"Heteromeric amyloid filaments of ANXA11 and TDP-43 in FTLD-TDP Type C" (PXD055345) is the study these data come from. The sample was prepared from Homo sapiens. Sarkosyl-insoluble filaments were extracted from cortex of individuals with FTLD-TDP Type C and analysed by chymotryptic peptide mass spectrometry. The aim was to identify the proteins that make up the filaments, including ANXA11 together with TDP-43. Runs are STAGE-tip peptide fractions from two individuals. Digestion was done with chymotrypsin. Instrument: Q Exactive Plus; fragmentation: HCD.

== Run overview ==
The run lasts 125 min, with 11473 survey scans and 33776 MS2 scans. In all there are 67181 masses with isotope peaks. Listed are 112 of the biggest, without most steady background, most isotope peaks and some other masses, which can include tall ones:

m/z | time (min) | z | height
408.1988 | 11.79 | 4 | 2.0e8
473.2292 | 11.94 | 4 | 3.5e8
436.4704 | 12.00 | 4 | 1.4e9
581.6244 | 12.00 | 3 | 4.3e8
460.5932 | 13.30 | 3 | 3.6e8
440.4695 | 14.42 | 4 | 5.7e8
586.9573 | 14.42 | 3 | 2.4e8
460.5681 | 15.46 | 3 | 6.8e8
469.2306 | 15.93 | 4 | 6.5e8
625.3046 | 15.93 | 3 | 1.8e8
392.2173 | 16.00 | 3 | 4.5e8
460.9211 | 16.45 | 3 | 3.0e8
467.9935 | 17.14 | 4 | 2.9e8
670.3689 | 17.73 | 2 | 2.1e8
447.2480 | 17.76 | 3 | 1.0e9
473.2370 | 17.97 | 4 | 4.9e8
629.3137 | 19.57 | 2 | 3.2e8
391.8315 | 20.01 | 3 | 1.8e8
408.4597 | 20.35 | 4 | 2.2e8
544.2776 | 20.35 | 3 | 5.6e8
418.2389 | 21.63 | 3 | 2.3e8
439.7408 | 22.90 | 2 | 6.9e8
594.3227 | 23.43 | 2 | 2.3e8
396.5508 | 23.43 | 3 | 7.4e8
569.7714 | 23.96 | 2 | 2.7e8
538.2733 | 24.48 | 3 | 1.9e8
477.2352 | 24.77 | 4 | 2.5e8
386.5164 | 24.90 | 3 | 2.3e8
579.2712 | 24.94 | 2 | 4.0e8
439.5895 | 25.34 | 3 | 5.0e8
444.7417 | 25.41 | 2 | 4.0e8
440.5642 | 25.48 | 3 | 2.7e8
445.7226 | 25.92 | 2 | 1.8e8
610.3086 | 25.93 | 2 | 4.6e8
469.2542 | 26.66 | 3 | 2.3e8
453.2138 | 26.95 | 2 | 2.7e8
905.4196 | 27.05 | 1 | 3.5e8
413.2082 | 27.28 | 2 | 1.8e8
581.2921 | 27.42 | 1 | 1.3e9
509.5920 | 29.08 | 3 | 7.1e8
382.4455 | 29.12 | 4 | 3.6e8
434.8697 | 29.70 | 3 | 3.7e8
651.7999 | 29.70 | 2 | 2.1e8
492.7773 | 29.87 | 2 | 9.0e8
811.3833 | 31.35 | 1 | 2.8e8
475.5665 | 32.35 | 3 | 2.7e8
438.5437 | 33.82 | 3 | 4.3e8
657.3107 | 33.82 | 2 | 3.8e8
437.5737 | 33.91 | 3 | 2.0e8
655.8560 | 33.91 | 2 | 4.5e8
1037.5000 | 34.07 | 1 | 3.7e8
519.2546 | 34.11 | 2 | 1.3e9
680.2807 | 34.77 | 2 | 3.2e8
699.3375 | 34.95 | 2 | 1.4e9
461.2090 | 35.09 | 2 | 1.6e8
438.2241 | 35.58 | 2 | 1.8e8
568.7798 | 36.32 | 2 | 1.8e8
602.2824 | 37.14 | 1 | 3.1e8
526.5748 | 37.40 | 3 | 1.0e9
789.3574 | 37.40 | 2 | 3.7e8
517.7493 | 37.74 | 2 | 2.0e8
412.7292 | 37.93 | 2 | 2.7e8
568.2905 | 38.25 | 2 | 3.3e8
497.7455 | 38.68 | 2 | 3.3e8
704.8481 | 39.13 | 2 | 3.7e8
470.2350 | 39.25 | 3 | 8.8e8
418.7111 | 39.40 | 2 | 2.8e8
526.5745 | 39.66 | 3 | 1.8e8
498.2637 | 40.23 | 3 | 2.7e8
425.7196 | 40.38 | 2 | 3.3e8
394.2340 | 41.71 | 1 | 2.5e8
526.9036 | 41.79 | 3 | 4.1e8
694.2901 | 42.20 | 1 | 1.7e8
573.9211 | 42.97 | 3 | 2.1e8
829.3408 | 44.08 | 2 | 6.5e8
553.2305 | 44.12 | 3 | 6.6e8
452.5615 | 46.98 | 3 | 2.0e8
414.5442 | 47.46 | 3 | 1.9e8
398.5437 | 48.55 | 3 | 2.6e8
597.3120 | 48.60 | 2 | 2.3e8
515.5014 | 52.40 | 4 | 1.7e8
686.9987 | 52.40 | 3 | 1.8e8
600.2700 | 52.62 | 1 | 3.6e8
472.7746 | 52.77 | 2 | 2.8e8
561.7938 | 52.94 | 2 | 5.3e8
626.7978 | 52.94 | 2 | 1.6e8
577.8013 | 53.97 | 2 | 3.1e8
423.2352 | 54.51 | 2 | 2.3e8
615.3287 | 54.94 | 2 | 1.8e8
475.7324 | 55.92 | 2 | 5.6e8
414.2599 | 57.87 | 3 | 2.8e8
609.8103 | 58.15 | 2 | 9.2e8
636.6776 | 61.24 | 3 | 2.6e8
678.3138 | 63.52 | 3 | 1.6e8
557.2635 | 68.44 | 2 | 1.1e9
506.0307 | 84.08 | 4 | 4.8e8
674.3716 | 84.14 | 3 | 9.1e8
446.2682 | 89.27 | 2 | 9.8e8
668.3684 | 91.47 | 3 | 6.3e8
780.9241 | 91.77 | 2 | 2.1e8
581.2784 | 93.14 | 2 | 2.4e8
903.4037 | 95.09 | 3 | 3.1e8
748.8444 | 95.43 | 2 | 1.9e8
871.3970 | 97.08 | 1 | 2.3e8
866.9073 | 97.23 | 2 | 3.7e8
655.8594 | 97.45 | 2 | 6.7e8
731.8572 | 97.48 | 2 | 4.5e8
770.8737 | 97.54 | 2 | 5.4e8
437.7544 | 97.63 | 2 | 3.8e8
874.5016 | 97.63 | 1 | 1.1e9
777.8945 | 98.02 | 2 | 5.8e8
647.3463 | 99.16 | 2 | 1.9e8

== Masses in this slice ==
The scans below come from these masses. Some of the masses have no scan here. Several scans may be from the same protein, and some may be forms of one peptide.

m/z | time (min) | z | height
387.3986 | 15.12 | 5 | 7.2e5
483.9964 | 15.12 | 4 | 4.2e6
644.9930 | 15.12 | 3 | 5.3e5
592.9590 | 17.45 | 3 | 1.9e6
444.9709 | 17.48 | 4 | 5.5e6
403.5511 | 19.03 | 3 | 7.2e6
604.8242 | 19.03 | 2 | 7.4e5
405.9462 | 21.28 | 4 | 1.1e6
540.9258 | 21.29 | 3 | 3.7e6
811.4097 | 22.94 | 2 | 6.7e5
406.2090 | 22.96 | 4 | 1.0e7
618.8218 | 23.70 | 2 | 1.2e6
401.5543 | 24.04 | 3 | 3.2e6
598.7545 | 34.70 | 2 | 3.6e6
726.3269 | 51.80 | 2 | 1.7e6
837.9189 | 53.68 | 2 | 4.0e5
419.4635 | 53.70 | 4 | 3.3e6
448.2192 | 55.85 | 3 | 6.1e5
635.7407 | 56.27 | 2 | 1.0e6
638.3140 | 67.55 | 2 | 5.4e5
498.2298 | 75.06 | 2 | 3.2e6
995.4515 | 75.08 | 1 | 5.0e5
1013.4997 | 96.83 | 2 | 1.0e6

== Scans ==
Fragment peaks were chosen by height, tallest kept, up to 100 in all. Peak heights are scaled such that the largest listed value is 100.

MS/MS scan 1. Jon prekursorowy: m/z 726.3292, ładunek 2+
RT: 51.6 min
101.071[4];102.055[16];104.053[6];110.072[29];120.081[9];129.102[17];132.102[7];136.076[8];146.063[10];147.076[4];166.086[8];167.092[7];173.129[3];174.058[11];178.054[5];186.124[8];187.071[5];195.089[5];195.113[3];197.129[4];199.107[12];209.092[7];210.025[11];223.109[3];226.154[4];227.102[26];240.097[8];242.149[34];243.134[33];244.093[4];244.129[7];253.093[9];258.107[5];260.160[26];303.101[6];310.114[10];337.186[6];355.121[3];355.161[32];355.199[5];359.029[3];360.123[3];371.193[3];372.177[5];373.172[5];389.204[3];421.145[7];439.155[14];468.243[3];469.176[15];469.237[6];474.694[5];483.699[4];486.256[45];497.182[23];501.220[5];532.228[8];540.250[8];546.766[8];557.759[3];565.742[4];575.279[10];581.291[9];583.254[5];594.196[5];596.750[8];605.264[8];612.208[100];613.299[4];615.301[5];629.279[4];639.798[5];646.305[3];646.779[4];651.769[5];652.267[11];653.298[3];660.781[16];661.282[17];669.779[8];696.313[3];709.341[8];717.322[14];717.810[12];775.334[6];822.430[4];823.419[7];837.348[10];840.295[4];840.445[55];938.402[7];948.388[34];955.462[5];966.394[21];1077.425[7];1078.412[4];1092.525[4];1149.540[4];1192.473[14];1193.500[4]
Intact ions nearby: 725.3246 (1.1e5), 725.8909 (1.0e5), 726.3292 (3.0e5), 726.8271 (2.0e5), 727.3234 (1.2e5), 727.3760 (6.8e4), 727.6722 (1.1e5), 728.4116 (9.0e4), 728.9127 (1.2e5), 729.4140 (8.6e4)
Sequence: [+42.0106]-MEGHDPKEPEQL [very strong, 99%]
From: a variant or close relative of Heterogeneous nuclear ribonucleoprotein A3 (HNRNPA3, P51991)
Peak identities: 101.07 imm Q, 102.06 imm E, 104.05 imm M, 110.07 imm H, 132.10 y1, 146.06 a1, 167.09 int. GH-CO, 174.06 b1, 187.07 int. EG, 195.09 int. GH, 199.11 int. EP-CO, 209.09 int. EP-H2O, 226.15 int. PK, 227.10 int. EP, 240.10 int. EQ-H2O, 242.15 y2-H2O, 243.13 y2-NH3, 253.09 int. HD, 258.11 int. EQ, 260.16 y2, 303.10 b2, 310.11 int. GHD, 337.19 int. PKE-H2O, 355.16 int. PEQ, 355.20 int. PKE, 360.12 b3, 371.19 y3-H2O, 372.18 y3-NH3, 389.20 y3, 439.16 int. EGHD, 468.24 y4-H2O, 469.24 y4-NH3, 474.69 b8-H2O^2, 483.70 b8^2, 486.26 y4, 497.18 b4, 532.23 b9^2, 546.77 y9^2, 575.28 y10^2, 581.29 int. PKEPE, 594.20 b5-H2O, 596.75 b10^2, 612.21 b5, 615.30 y5, 639.80 y11^2, 651.77 b11-H2O^2, 652.27 b11-NH3^2, 660.78 b11^2, 661.28 b11^2 M+1, 717.32 p-H2O^2, 717.81 p-NH3^2, 822.43 y7-H2O, 823.42 y7-NH3, 837.35 b7, 840.45 y7, 938.40 a8, 948.39 b8-H2O, 955.46 y8, 966.39 b8, 1092.53 y9, 1149.54 y10, 1192.47 b10

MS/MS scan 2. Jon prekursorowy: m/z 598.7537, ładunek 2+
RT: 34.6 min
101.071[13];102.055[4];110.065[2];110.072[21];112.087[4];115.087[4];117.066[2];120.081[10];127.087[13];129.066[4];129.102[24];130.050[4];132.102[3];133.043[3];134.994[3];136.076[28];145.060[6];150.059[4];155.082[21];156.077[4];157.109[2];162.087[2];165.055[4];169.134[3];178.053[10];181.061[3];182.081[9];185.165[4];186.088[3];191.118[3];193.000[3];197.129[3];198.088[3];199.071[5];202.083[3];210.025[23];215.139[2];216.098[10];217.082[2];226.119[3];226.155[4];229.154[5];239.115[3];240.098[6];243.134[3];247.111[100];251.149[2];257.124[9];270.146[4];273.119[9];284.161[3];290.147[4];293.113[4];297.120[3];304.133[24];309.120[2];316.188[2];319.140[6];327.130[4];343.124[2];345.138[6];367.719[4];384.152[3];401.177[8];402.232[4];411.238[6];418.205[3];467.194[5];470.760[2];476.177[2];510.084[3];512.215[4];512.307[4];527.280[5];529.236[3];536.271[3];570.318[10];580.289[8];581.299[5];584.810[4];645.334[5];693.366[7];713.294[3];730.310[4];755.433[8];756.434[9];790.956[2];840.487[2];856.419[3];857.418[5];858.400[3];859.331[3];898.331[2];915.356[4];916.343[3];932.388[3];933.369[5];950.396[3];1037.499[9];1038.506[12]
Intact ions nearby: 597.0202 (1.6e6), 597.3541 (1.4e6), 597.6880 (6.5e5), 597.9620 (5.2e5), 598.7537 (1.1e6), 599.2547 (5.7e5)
Sequence: SGQQQSNYGPM [very strong, 99%]
From: Heterogeneous nuclear ribonucleoprotein A3 (HNRNPA3, P51991)
Peak identities: 101.07 imm Q, 117.07 a2, 136.08 imm Y, 145.06 b2, 150.06 y1, 247.11 y2, 273.12 b3, 304.13 y3, 384.15 b4-NH3, 401.18 b4, 467.19 y4, 529.24 b5, 730.31 b7, 932.39 b9-H2O, 933.37 b9-NH3, 950.40 b9

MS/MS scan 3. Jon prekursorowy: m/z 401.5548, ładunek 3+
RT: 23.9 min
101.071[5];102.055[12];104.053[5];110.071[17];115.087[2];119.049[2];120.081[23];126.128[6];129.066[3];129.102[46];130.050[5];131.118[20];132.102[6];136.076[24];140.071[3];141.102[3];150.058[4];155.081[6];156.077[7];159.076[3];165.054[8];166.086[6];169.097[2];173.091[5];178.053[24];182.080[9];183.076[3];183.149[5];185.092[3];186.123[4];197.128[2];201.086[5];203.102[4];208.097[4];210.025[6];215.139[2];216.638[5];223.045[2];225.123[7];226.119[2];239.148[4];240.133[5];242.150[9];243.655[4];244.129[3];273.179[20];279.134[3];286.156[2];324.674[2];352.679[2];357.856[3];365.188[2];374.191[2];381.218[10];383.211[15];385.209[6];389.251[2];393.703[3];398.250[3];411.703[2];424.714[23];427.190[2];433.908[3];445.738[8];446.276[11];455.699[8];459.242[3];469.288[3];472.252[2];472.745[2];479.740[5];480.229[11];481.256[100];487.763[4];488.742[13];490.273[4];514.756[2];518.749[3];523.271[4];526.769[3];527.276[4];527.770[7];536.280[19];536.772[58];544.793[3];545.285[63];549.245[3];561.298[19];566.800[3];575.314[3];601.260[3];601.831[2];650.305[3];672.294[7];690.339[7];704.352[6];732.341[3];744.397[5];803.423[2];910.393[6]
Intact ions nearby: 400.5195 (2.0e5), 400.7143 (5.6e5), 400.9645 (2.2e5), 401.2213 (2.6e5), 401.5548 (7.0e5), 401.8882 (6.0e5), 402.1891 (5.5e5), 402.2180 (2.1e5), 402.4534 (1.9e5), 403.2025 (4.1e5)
Sequence: LQAETDRRTL [very strong, 98%]
From: NADH dehydrogenase [ubiquinone] 1 alpha subcomplex subunit 13 (NDUFA13, Q9P0J0)
Peak identities: 101.07 imm Q, 102.06 imm E, 132.10 y1, 186.12 y3-H2O^2, 215.14 y2-H2O, 225.12 b2-NH3, 242.15 b2, 273.18 y4^2, 381.22 y6^2, 389.25 y3, 445.74 y7^2, 472.25 y8-H2O^2, 472.75 y8-NH3^2, 481.26 y8^2, 527.28 b9-H2O^2, 527.77 b9-NH3^2, 536.28 b9^2, 536.77 y9-NH3^2, 545.29 y9^2, 601.83 p^2, 744.40 y6-NH3

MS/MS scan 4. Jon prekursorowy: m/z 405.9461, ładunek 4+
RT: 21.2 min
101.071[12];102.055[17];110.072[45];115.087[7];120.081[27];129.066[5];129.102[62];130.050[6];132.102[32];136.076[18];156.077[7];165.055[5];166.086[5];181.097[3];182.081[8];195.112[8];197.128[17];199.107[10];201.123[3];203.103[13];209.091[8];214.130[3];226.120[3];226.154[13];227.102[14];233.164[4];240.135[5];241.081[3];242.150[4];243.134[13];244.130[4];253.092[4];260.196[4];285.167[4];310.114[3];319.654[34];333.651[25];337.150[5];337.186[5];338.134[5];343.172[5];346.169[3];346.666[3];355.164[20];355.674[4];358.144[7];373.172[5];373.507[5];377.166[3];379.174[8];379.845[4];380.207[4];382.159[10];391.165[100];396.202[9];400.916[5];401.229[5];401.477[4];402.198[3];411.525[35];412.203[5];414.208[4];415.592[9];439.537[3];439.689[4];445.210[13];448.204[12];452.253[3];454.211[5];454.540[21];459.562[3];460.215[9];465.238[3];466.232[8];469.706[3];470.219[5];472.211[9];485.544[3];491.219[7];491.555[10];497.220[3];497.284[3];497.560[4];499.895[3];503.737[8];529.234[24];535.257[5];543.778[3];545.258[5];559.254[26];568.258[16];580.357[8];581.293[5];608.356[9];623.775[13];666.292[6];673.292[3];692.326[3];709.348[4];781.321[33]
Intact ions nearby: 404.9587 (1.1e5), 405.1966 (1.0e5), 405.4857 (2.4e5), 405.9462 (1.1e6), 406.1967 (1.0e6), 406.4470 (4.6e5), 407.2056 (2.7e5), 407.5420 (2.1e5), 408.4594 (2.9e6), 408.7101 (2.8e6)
Sequence: RGEEGHDPKEPEQL [very strong, 99%]
From: Heterogeneous nuclear ribonucleoprotein A3 (HNRNPA3, P51991)
Peak identities: 101.07 imm Q, 102.06 imm E, 110.07 imm H, 132.10 y1, 199.11 int. EP-CO, 209.09 int. EP-H2O, 214.13 b2, 226.15 int. PK, 227.10 int. EP, 242.15 y2-H2O, 243.13 y2-NH3, 253.09 int. HD, 310.11 int. GHD, 333.65 b6^2, 343.17 b3, 379.17 b10^3, 382.16 b7-H2O^2, 391.17 b7^2, 411.53 b11^3, 439.69 b8^2, 454.21 b4-H2O, 454.54 b12^3, 470.22 int. DPKE, 472.21 b4, 497.22 b13^3, 497.56 b13^3 M+1, 503.74 b9^2, 529.23 b5, 559.25 b10-H2O^2, 568.26 b10^2, 581.29 int. PKEPE, 666.29 b6, 709.35 int. PKEPEQ, 781.32 b7

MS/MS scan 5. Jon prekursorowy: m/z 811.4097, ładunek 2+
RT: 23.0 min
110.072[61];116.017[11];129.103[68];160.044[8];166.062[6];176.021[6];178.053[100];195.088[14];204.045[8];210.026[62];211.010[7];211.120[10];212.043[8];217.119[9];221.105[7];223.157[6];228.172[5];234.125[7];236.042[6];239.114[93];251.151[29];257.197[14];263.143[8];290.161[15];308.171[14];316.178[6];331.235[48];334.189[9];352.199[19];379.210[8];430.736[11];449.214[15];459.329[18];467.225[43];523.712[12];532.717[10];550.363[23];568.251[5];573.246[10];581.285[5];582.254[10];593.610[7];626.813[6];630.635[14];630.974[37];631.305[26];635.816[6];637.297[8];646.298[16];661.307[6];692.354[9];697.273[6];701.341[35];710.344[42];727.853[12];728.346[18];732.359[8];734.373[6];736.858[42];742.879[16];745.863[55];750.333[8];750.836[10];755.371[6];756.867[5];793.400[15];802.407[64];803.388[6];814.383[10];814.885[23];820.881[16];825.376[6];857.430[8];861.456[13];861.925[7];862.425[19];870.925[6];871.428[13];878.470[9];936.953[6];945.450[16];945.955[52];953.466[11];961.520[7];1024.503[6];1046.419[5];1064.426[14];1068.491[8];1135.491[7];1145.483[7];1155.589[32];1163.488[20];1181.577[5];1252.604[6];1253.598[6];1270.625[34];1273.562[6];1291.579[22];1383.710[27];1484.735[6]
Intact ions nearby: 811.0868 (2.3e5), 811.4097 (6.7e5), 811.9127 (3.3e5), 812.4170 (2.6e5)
Sequence: HTIN[+0.9840]GHNC[+57.0215]EVKKAL [very strong, 99%]
From: Heterogeneous nuclear ribonucleoprotein A3 (HNRNPA3, P51991)
Peak identities: 110.07 imm H, 195.09 int. GH, 211.12 a2, 221.11 b2-H2O, 228.17 int. VK, 239.11 b2, 257.20 int. KK, 331.24 y3, 334.19 b3-H2O, 352.20 b3, 449.21 b4-H2O, 459.33 y4, 467.23 b4, 523.71 b9-H2O^2, 532.72 b9^2, 573.25 b10-H2O^2, 582.25 b10^2, 626.81 y11-H2O^2, 635.82 y11^2, 637.30 b11-H2O^2, 646.30 b11^2, 661.31 b6, 692.35 y12^2, 701.34 b12-H2O^2, 710.34 b12^2, 734.37 y13-NH3^2, 736.86 b13-H2O^2, 742.88 y13^2, 745.86 b13^2, 802.41 p-H2O^2, 961.52 y8, 1046.42 b9-H2O, 1064.43 b9, 1135.49 a10, 1145.48 b10-H2O, 1155.59 y10, 1163.49 b10, 1252.60 y11-H2O, 1253.60 y11-NH3, 1270.63 y11, 1273.56 b11-H2O, 1291.58 b11, 1383.71 y12, 1484.74 y13

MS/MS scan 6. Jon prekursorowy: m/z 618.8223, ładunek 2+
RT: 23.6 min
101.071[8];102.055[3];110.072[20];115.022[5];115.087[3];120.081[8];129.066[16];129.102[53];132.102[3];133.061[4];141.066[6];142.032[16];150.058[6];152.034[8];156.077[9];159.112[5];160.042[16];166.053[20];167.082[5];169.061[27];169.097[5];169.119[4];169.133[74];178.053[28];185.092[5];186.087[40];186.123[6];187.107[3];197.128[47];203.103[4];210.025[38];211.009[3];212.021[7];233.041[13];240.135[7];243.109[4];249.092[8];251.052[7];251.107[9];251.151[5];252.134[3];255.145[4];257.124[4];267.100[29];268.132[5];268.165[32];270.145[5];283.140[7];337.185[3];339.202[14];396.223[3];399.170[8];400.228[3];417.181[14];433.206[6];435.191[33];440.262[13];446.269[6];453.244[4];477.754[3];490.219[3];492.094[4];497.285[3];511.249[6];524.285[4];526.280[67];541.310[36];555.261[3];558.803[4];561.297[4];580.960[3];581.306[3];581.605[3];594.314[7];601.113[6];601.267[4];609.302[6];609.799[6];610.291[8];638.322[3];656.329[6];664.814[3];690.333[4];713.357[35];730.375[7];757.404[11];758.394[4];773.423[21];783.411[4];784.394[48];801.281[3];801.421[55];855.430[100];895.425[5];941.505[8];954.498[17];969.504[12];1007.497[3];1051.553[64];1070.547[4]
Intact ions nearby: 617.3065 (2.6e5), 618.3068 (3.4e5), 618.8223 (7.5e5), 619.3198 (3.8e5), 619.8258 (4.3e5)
Sequence: GQPVAAGDTPAPR [very strong, 99%]
From: RRP12-like protein (RRP12, Q5JTH9)
Peak identities: 101.07 imm Q, 169.06 b2-NH3, 186.09 b2, 252.13 int. TPA-H2O, 255.15 a3, 268.17 int. PVA, 270.15 int. TPA, 283.14 b3, 339.20 int. PVAA, 396.22 int. QPVA, 440.26 y4, 453.24 b5, 477.75 y10^2, 511.25 int. PVAAGD, 524.29 b6, 526.28 y11^2, 541.31 y5, 581.31 b7, 638.32 y6-H2O, 713.36 y7, 784.39 y8, 855.43 y9, 954.50 y10, 1051.55 y11

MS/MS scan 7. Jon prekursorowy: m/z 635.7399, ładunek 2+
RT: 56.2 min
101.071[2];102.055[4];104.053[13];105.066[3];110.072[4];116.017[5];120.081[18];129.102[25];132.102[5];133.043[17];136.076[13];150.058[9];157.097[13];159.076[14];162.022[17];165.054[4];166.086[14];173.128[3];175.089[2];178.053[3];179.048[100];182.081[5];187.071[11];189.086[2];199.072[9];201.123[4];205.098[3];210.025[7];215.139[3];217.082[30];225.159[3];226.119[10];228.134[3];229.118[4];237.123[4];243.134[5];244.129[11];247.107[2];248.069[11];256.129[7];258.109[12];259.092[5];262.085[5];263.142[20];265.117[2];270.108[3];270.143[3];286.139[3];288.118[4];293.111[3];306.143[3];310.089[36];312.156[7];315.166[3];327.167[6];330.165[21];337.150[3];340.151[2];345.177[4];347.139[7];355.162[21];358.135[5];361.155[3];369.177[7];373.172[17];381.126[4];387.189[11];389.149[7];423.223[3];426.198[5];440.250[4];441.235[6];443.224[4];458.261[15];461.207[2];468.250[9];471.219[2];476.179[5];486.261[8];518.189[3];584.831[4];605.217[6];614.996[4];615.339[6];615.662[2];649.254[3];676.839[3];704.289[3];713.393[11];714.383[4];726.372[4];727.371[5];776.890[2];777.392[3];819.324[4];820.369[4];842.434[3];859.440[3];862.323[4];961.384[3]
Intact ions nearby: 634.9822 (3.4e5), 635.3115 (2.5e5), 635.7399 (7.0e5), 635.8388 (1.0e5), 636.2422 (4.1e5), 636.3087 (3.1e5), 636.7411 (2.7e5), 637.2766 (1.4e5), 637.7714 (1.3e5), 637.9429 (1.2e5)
Sequence: SC[+57.0215]VEEVDAAMC[+57.0215] [very strong, 99%]
From: Heterogeneous nuclear ribonucleoprotein A3 (HNRNPA3, P51991)
Peak identities: 102.06 imm E, 104.05 imm M, 133.04 imm C(cam), 179.05 y1, 248.07 b2, 258.11 int. DAA, 286.14 int. VDA, 310.09 y2, 347.14 b3, 381.13 y3, 389.15 int. C[+57.0215]VE, 476.18 b4, 518.19 int. C[+57.0215]VEE, 605.22 b5, 704.29 b6, 819.32 b7, 961.38 b9

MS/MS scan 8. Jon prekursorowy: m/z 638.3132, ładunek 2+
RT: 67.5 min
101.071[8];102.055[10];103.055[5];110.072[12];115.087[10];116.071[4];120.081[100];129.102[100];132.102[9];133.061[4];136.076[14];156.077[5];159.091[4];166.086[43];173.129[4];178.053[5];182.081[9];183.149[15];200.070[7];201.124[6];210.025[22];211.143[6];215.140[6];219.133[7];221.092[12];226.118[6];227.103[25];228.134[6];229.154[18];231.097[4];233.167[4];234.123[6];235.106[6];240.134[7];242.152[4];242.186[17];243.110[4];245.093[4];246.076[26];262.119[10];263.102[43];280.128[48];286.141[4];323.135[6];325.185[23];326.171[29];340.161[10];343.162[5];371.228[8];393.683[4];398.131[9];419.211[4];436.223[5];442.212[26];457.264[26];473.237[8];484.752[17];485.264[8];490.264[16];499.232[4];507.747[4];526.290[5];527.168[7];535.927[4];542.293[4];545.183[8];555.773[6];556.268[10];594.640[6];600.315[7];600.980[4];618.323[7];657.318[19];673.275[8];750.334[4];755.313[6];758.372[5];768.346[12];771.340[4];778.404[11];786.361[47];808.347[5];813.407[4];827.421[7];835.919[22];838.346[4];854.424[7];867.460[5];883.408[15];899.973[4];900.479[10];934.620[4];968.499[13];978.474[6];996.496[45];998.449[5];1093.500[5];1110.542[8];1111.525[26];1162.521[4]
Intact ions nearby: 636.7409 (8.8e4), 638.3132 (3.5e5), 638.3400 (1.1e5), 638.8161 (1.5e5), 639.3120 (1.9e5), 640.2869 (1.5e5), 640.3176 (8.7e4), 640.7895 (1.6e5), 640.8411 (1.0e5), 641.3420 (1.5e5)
Sequence: LKEGGGDEPLNF [very strong, 99%]
From: RRP12-like protein (RRP12, Q5JTH9)
Peak identities: 102.06 imm E, 120.08 imm F, 166.09 y1, 242.19 b2, 262.12 y2-H2O, 263.10 y2-NH3, 280.13 y2, 325.19 int. PLN, 371.23 b3, 393.68 b8^2, 442.21 b9^2, 473.24 y4-NH3, 490.26 y4, 542.29 b6, 555.77 b11^2, 657.32 b7, 768.35 b8-H2O, 786.36 b8, 883.41 b9, 968.50 a10, 996.50 b10, 1093.50 b11-NH3, 1110.54 b11, 1162.52 y11

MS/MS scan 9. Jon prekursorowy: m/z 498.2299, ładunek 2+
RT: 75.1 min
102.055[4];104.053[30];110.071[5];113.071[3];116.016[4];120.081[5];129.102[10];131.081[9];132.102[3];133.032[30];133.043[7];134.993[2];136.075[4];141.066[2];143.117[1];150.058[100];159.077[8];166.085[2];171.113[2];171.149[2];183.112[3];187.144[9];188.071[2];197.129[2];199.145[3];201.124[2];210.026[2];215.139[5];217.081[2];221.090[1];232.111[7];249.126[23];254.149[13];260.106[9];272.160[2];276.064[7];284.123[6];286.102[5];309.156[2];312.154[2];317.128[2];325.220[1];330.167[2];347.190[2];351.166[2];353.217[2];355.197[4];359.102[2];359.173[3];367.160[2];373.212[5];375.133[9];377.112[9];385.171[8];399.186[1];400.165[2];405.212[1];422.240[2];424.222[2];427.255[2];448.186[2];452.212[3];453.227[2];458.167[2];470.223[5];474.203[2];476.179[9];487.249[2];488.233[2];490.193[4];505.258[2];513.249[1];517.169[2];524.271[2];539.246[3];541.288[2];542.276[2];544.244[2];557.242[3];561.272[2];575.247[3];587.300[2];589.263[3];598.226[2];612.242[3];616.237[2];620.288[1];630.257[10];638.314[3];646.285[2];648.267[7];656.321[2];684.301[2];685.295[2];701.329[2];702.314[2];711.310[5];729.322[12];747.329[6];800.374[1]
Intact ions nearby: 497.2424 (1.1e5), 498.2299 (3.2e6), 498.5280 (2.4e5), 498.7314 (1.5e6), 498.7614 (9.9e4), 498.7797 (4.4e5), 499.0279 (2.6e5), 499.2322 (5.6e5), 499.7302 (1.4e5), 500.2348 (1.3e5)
Sequence: GTLTDC[+57.0215]VVM [very strong, 99%]
From: Heterogeneous nuclear ribonucleoprotein A3 (HNRNPA3, P51991) (or a close relative)
Peak identities: 104.05 imm M, 131.08 a2, 133.04 imm C(cam), 141.07 b2-H2O, 150.06 y1, 159.08 b2, 171.15 int. VV-CO, 187.14 int. TL-CO, 197.13 int. TL-H2O, 199.15 int. VV, 215.14 int. TL, 217.08 int. TD, 232.11 int. C[+57.0215]V-CO, 249.13 y2, 254.15 b3-H2O, 260.11 int. C[+57.0215]V, 272.16 b3, 276.06 int. DC[+57.0215], 312.15 int. LTD-H2O, 330.17 int. LTD, 355.20 b4-H2O, 359.10 int. TDC[+57.0215]-H2O, 359.17 int. C[+57.0215]VV, 373.21 b4, 375.13 int. DC[+57.0215]V, 377.11 int. TDC[+57.0215], 470.22 b5-H2O, 474.20 int. DC[+57.0215]VV, 476.18 int. TDC[+57.0215]V, 488.23 b5, 490.19 int. LTDC[+57.0215], 630.26 b6-H2O, 648.27 b6, 729.32 b7-H2O, 747.33 b7

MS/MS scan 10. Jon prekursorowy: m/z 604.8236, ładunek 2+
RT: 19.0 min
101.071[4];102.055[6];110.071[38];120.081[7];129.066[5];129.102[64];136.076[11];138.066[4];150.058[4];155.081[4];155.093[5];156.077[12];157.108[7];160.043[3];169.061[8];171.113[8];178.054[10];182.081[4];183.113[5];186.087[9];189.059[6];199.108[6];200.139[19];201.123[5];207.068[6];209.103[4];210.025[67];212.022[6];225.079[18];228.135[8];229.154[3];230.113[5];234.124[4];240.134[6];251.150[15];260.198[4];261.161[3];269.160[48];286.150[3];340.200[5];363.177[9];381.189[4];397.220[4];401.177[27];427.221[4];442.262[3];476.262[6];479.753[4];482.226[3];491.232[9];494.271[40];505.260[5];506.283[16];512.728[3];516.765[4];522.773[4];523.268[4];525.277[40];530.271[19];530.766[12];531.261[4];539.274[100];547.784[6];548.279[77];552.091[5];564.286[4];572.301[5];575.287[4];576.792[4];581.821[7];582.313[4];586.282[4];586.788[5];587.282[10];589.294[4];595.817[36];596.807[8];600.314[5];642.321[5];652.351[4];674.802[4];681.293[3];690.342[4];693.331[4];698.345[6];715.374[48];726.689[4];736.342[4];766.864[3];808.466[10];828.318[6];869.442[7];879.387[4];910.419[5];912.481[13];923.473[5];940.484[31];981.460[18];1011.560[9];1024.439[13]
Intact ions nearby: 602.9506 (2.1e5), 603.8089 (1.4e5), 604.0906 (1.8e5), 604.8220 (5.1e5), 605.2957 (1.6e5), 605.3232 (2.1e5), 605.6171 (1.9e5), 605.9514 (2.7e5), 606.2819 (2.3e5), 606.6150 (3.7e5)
Sequence: REDSVKPGAHL [very strong, 99%]
From: Heterogeneous nuclear ribonucleoprotein A3 (HNRNPA3, P51991)
Peak identities: 102.06 imm E, 110.07 imm H, 251.15 y2-H2O, 269.16 y2, 286.15 b2, 340.20 y3, 363.18 int. PGAH, 397.22 y4, 401.18 b3, 494.27 y5, 530.27 b10-H2O^2, 530.77 b10-NH3^2, 539.27 b10^2, 587.28 b5, 595.82 p-H2O^2, 698.35 b6-NH3, 715.37 b6, 808.47 y8, 869.44 b8, 940.48 b9

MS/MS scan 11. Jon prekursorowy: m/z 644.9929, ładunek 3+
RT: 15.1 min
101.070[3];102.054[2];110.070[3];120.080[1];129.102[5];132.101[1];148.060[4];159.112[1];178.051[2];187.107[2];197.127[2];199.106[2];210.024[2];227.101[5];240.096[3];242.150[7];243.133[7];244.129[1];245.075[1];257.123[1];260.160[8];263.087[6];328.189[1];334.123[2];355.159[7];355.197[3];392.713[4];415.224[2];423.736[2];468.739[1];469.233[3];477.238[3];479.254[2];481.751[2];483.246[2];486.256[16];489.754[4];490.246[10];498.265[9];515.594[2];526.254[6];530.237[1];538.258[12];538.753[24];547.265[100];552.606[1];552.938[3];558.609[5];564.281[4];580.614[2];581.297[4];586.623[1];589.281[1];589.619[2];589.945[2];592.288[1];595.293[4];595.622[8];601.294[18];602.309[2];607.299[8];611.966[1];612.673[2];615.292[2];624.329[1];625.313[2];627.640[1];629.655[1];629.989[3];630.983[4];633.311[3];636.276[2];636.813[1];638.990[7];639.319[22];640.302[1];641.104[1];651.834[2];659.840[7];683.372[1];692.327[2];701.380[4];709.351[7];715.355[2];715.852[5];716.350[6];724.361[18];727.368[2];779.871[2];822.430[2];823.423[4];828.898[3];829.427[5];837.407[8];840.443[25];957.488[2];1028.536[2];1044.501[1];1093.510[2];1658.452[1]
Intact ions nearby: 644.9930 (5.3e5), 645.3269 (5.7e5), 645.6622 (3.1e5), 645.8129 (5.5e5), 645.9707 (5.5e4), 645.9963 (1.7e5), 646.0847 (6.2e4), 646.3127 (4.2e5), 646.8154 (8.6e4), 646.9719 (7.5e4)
Against scan 4, the neutral mass is about 312.20 Da heavier. Shared peaks include scan 4's y1. Shifted by that mass, divided by the ion's charge: that scan's b6^2 to 489.75 (b8^2 here), b7 to 1093.51 (b9 here), b7^2 to 547.27 (b9^2 here), b9^2 to 659.84 (b11^2 here), b10^2 to 724.36 (b12^2 here).
Sequence: RRRGEEGHDPKEPEQL [very strong, 99%]
From: Heterogeneous nuclear ribonucleoprotein A3 (HNRNPA3, P51991)
Peak identities: 101.07 imm Q, 102.05 imm E, 110.07 imm H, 132.10 y1, 199.11 int. EP-CO, 227.10 int. EP, 242.15 y2-H2O, 243.13 y2-NH3, 260.16 y2, 328.19 b5^2, 355.16 int. PEQ, 355.20 int. PKE, 392.71 b6^2, 469.23 y4-NH3, 486.26 y4, 489.75 b8^2, 538.26 b9-H2O^2, 538.75 b9-NH3^2, 547.27 b9^2, 615.29 y5, 638.99 p-H2O^3, 639.32 p-NH3^3, 659.84 b11^2, 709.35 int. PKEPEQ, 715.36 b12-H2O^2, 715.85 b12-NH3^2, 716.35 b12-NH3^2 M+1, 724.36 b12^2, 822.43 y7-H2O, 823.42 b7-H2O, 828.90 b14-NH3^2, 837.41 b14^2, 840.44 y7, 1093.51 b9

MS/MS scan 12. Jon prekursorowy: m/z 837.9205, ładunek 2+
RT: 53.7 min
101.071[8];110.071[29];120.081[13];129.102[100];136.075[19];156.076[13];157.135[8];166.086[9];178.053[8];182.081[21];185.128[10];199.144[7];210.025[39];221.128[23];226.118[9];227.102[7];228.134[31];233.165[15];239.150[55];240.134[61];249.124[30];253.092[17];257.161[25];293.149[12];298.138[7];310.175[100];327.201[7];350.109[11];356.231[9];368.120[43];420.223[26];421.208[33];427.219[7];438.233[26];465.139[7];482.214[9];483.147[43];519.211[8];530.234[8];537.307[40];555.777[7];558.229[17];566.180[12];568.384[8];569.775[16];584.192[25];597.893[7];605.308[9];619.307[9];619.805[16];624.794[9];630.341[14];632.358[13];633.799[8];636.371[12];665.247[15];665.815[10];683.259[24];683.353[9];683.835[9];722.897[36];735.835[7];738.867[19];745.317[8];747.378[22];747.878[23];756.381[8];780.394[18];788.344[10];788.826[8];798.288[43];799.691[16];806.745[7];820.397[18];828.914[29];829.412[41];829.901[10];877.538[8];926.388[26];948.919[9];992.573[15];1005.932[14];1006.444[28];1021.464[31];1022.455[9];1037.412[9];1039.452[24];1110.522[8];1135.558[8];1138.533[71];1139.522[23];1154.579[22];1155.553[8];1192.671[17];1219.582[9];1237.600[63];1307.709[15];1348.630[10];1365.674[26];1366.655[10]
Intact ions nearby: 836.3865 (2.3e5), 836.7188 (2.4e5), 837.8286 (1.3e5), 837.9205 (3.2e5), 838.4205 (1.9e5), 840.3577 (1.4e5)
Sequence: DDHDTVDKIVVQKY [very strong, 99%]
From: Heterogeneous nuclear ribonucleoprotein A3 (HNRNPA3, P51991)
Peak identities: 101.07 imm Q, 110.07 imm H, 136.08 imm Y, 182.08 y1, 199.14 int. VV, 228.13 int. VQ, 253.09 int. DH, 257.16 int. QK, 293.15 y2-NH3, 310.18 y2, 327.20 int. VVQ, 350.11 b3-H2O, 356.23 int. VQK, 368.12 b3, 420.22 y3-H2O, 421.21 y3-NH3, 438.23 y3, 465.14 b4-H2O, 483.15 b4, 537.31 y4, 566.18 b5-H2O, 569.78 b10^2, 584.19 b5, 619.31 b11^2, 636.37 y5, 665.25 b6-H2O, 683.26 b6, 722.90 y12^2, 738.87 b13-NH3^2, 747.38 b13^2, 747.88 b13^2 M+1, 780.39 y13^2, 798.29 b7, 828.91 p-H2O^2, 829.41 p-NH3^2, 877.54 y7, 926.39 b8, 992.57 y8, 1021.46 b9-H2O, 1022.46 b9-NH3, 1039.45 b9, 1138.53 b10, 1192.67 y10, 1219.58 b11-H2O, 1237.60 b11, 1307.71 y11, 1348.63 b12-NH3, 1365.67 b12

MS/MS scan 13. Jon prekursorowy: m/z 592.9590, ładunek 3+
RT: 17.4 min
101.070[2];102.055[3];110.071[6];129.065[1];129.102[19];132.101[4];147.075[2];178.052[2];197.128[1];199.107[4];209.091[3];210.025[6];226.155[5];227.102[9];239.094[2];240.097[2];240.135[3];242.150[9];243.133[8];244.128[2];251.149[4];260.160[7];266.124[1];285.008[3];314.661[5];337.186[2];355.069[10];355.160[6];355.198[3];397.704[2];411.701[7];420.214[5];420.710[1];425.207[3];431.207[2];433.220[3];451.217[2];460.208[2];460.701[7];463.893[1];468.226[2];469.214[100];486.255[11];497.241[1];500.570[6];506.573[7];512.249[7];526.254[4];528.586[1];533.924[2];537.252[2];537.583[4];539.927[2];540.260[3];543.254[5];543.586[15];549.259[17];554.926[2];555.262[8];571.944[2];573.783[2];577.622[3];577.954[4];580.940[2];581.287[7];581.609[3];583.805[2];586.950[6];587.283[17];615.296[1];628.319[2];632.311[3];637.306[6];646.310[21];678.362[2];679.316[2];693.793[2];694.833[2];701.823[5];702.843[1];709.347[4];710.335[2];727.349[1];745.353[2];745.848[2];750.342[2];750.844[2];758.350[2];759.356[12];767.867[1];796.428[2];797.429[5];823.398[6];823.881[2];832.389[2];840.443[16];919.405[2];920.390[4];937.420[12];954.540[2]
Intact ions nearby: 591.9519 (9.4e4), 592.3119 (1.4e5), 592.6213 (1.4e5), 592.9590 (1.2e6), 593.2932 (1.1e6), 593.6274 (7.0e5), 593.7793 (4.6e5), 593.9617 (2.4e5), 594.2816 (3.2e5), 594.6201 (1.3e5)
Relative to scan 4, this peptide measures about 156.10 Da heavier. The peaks in common include scan 4's y1. Shifted by that mass, divided by the ion's charge: scan 4's b4 to 628.32 (b5 here), b6^2 to 411.70 (b7^2 here), b7 to 937.42 (b8 here), b7^2 to 469.21 (b8^2 here), b10^2 to 646.31 (b11^2 here).
Sequence: RRGEEGHDPKEPEQL [very strong, 99%]
From: Heterogeneous nuclear ribonucleoprotein A3 (HNRNPA3, P51991)
Peak identities: 101.07 imm Q, 102.06 imm E, 110.07 imm H, 132.10 y1, 199.11 int. EP-CO, 209.09 int. EP-H2O, 226.16 int. PK, 227.10 int. EP, 242.15 y2-H2O, 243.13 y2-NH3, 260.16 y2, 314.66 b5^2, 337.19 int. PKE-H2O, 355.16 int. PEQ, 355.20 int. PKE, 411.70 b7^2, 460.21 b8-H2O^2, 460.70 b8-NH3^2, 469.21 b8^2, 486.26 y4, 586.95 p-H2O^3, 587.28 p-NH3^3, 615.30 y5, 628.32 b5, 637.31 b11-H2O^2, 646.31 b11^2, 694.83 b12^2, 709.35 int. PKEPEQ, 750.84 b13-NH3^2, 759.36 b13^2, 840.44 y7, 919.41 b8-H2O, 920.39 b8-NH3, 937.42 b8

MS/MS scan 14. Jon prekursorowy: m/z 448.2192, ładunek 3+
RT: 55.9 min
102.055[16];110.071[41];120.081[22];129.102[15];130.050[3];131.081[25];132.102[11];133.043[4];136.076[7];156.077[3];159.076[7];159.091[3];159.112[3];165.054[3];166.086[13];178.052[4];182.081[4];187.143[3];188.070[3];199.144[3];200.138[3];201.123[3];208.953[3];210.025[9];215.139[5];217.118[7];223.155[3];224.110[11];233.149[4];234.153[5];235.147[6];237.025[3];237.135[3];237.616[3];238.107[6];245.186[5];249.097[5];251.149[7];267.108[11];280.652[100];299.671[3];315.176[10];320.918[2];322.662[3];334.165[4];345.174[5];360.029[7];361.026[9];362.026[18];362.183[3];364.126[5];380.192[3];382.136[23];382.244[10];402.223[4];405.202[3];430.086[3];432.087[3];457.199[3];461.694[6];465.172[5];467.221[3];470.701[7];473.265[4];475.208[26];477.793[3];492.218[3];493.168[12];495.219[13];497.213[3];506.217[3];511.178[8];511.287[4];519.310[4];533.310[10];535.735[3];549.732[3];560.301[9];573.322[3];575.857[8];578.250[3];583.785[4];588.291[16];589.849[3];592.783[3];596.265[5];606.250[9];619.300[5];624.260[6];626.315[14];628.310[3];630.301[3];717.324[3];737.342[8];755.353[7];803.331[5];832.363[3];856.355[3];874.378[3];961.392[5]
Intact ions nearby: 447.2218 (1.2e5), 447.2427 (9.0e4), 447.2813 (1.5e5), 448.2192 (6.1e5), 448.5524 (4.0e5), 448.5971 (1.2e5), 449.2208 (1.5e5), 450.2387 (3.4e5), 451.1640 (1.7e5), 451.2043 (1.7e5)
Sequence: SARC[+57.0215]LEDEHLL [very strong, 99%]
From: Phosphatidylinositol-3,5-bisphosphate 3-phosphatase MTMR6 (MTMR6, Q9Y217)
Peak identities: 102.06 imm E, 110.07 imm H, 131.08 a2, 132.10 y1, 133.04 imm C(cam), 159.08 b2, 238.11 b4^2, 245.19 y2, 315.18 b3, 362.18 int. EHL-H2O, 364.13 int. DEH-H2O, 380.19 int. EHL, 382.14 int. DEH, 382.24 y3, 457.20 b4-H2O, 475.21 b4, 495.22 int. DEHL, 511.18 int. EDEH, 511.29 y4, 549.73 b9^2, 583.79 y9-H2O^2, 588.29 b5, 592.78 y9^2, 619.30 y10-H2O^2, 626.32 y5, 628.31 y10^2, 717.32 b6, 737.34 y6-H2O, 755.35 y6, 832.36 b7, 961.39 b8

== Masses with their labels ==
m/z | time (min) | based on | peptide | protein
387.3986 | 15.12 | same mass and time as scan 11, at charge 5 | RRRGEEGHDPKEPEQL | HNRNPA3
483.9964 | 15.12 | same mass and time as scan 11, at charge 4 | RRRGEEGHDPKEPEQL | HNRNPA3
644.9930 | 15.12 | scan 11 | RRRGEEGHDPKEPEQL | HNRNPA3
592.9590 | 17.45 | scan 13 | RRGEEGHDPKEPEQL | HNRNPA3
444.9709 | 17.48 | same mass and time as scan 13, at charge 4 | RRGEEGHDPKEPEQL | HNRNPA3
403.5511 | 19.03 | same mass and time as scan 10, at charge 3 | REDSVKPGAHL | HNRNPA3
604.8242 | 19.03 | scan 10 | REDSVKPGAHL | HNRNPA3
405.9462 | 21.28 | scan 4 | RGEEGHDPKEPEQL | HNRNPA3
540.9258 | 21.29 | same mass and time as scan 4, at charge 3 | RGEEGHDPKEPEQL | HNRNPA3
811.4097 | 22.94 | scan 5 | HTIN[+0.9840]GHNC[+57.0215]EVKKAL | HNRNPA3
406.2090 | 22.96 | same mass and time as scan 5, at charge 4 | HTIN[+0.9840]GHNC[+57.0215]EVKKAL | HNRNPA3
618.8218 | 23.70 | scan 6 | GQPVAAGDTPAPR | RRP12
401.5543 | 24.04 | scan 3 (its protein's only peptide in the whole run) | LQAETDRRTL | NDUFA13 (rests on one peptide)
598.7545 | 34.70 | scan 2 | SGQQQSNYGPM | HNRNPA3
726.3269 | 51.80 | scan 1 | [+42.0106]-MEGHDPKEPEQL | a variant or close relative of HNRNPA3
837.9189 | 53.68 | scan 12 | DDHDTVDKIVVQKY | HNRNPA3
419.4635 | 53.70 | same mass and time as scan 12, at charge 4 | DDHDTVDKIVVQKY | HNRNPA3
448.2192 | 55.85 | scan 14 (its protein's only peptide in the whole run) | SARC[+57.0215]LEDEHLL | MTMR6 (rests on one peptide)
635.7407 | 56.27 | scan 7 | SC[+57.0215]VEEVDAAMC[+57.0215] | HNRNPA3
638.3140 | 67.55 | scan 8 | LKEGGGDEPLNF | RRP12
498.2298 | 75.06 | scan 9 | GTLTDC[+57.0215]VVM | HNRNPA3 (or a close relative)
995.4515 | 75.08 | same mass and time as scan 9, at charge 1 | GTLTDC[+57.0215]VVM | HNRNPA3 (or a close relative)
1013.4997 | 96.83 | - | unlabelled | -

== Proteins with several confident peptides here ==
- Scans 1, 2, 4, 5, 7, 9, 10, 11, 12 and 13: 10 peptides of Heterogeneous nuclear ribonucleoprotein A3 (HNRNPA3, P51991) or of its close relatives.
- Scans 6 and 8: 2 peptides of RRP12-like protein (RRP12, Q5JTH9). These scans cover residues 698-710 and 1109-1120 of its 1297 residues.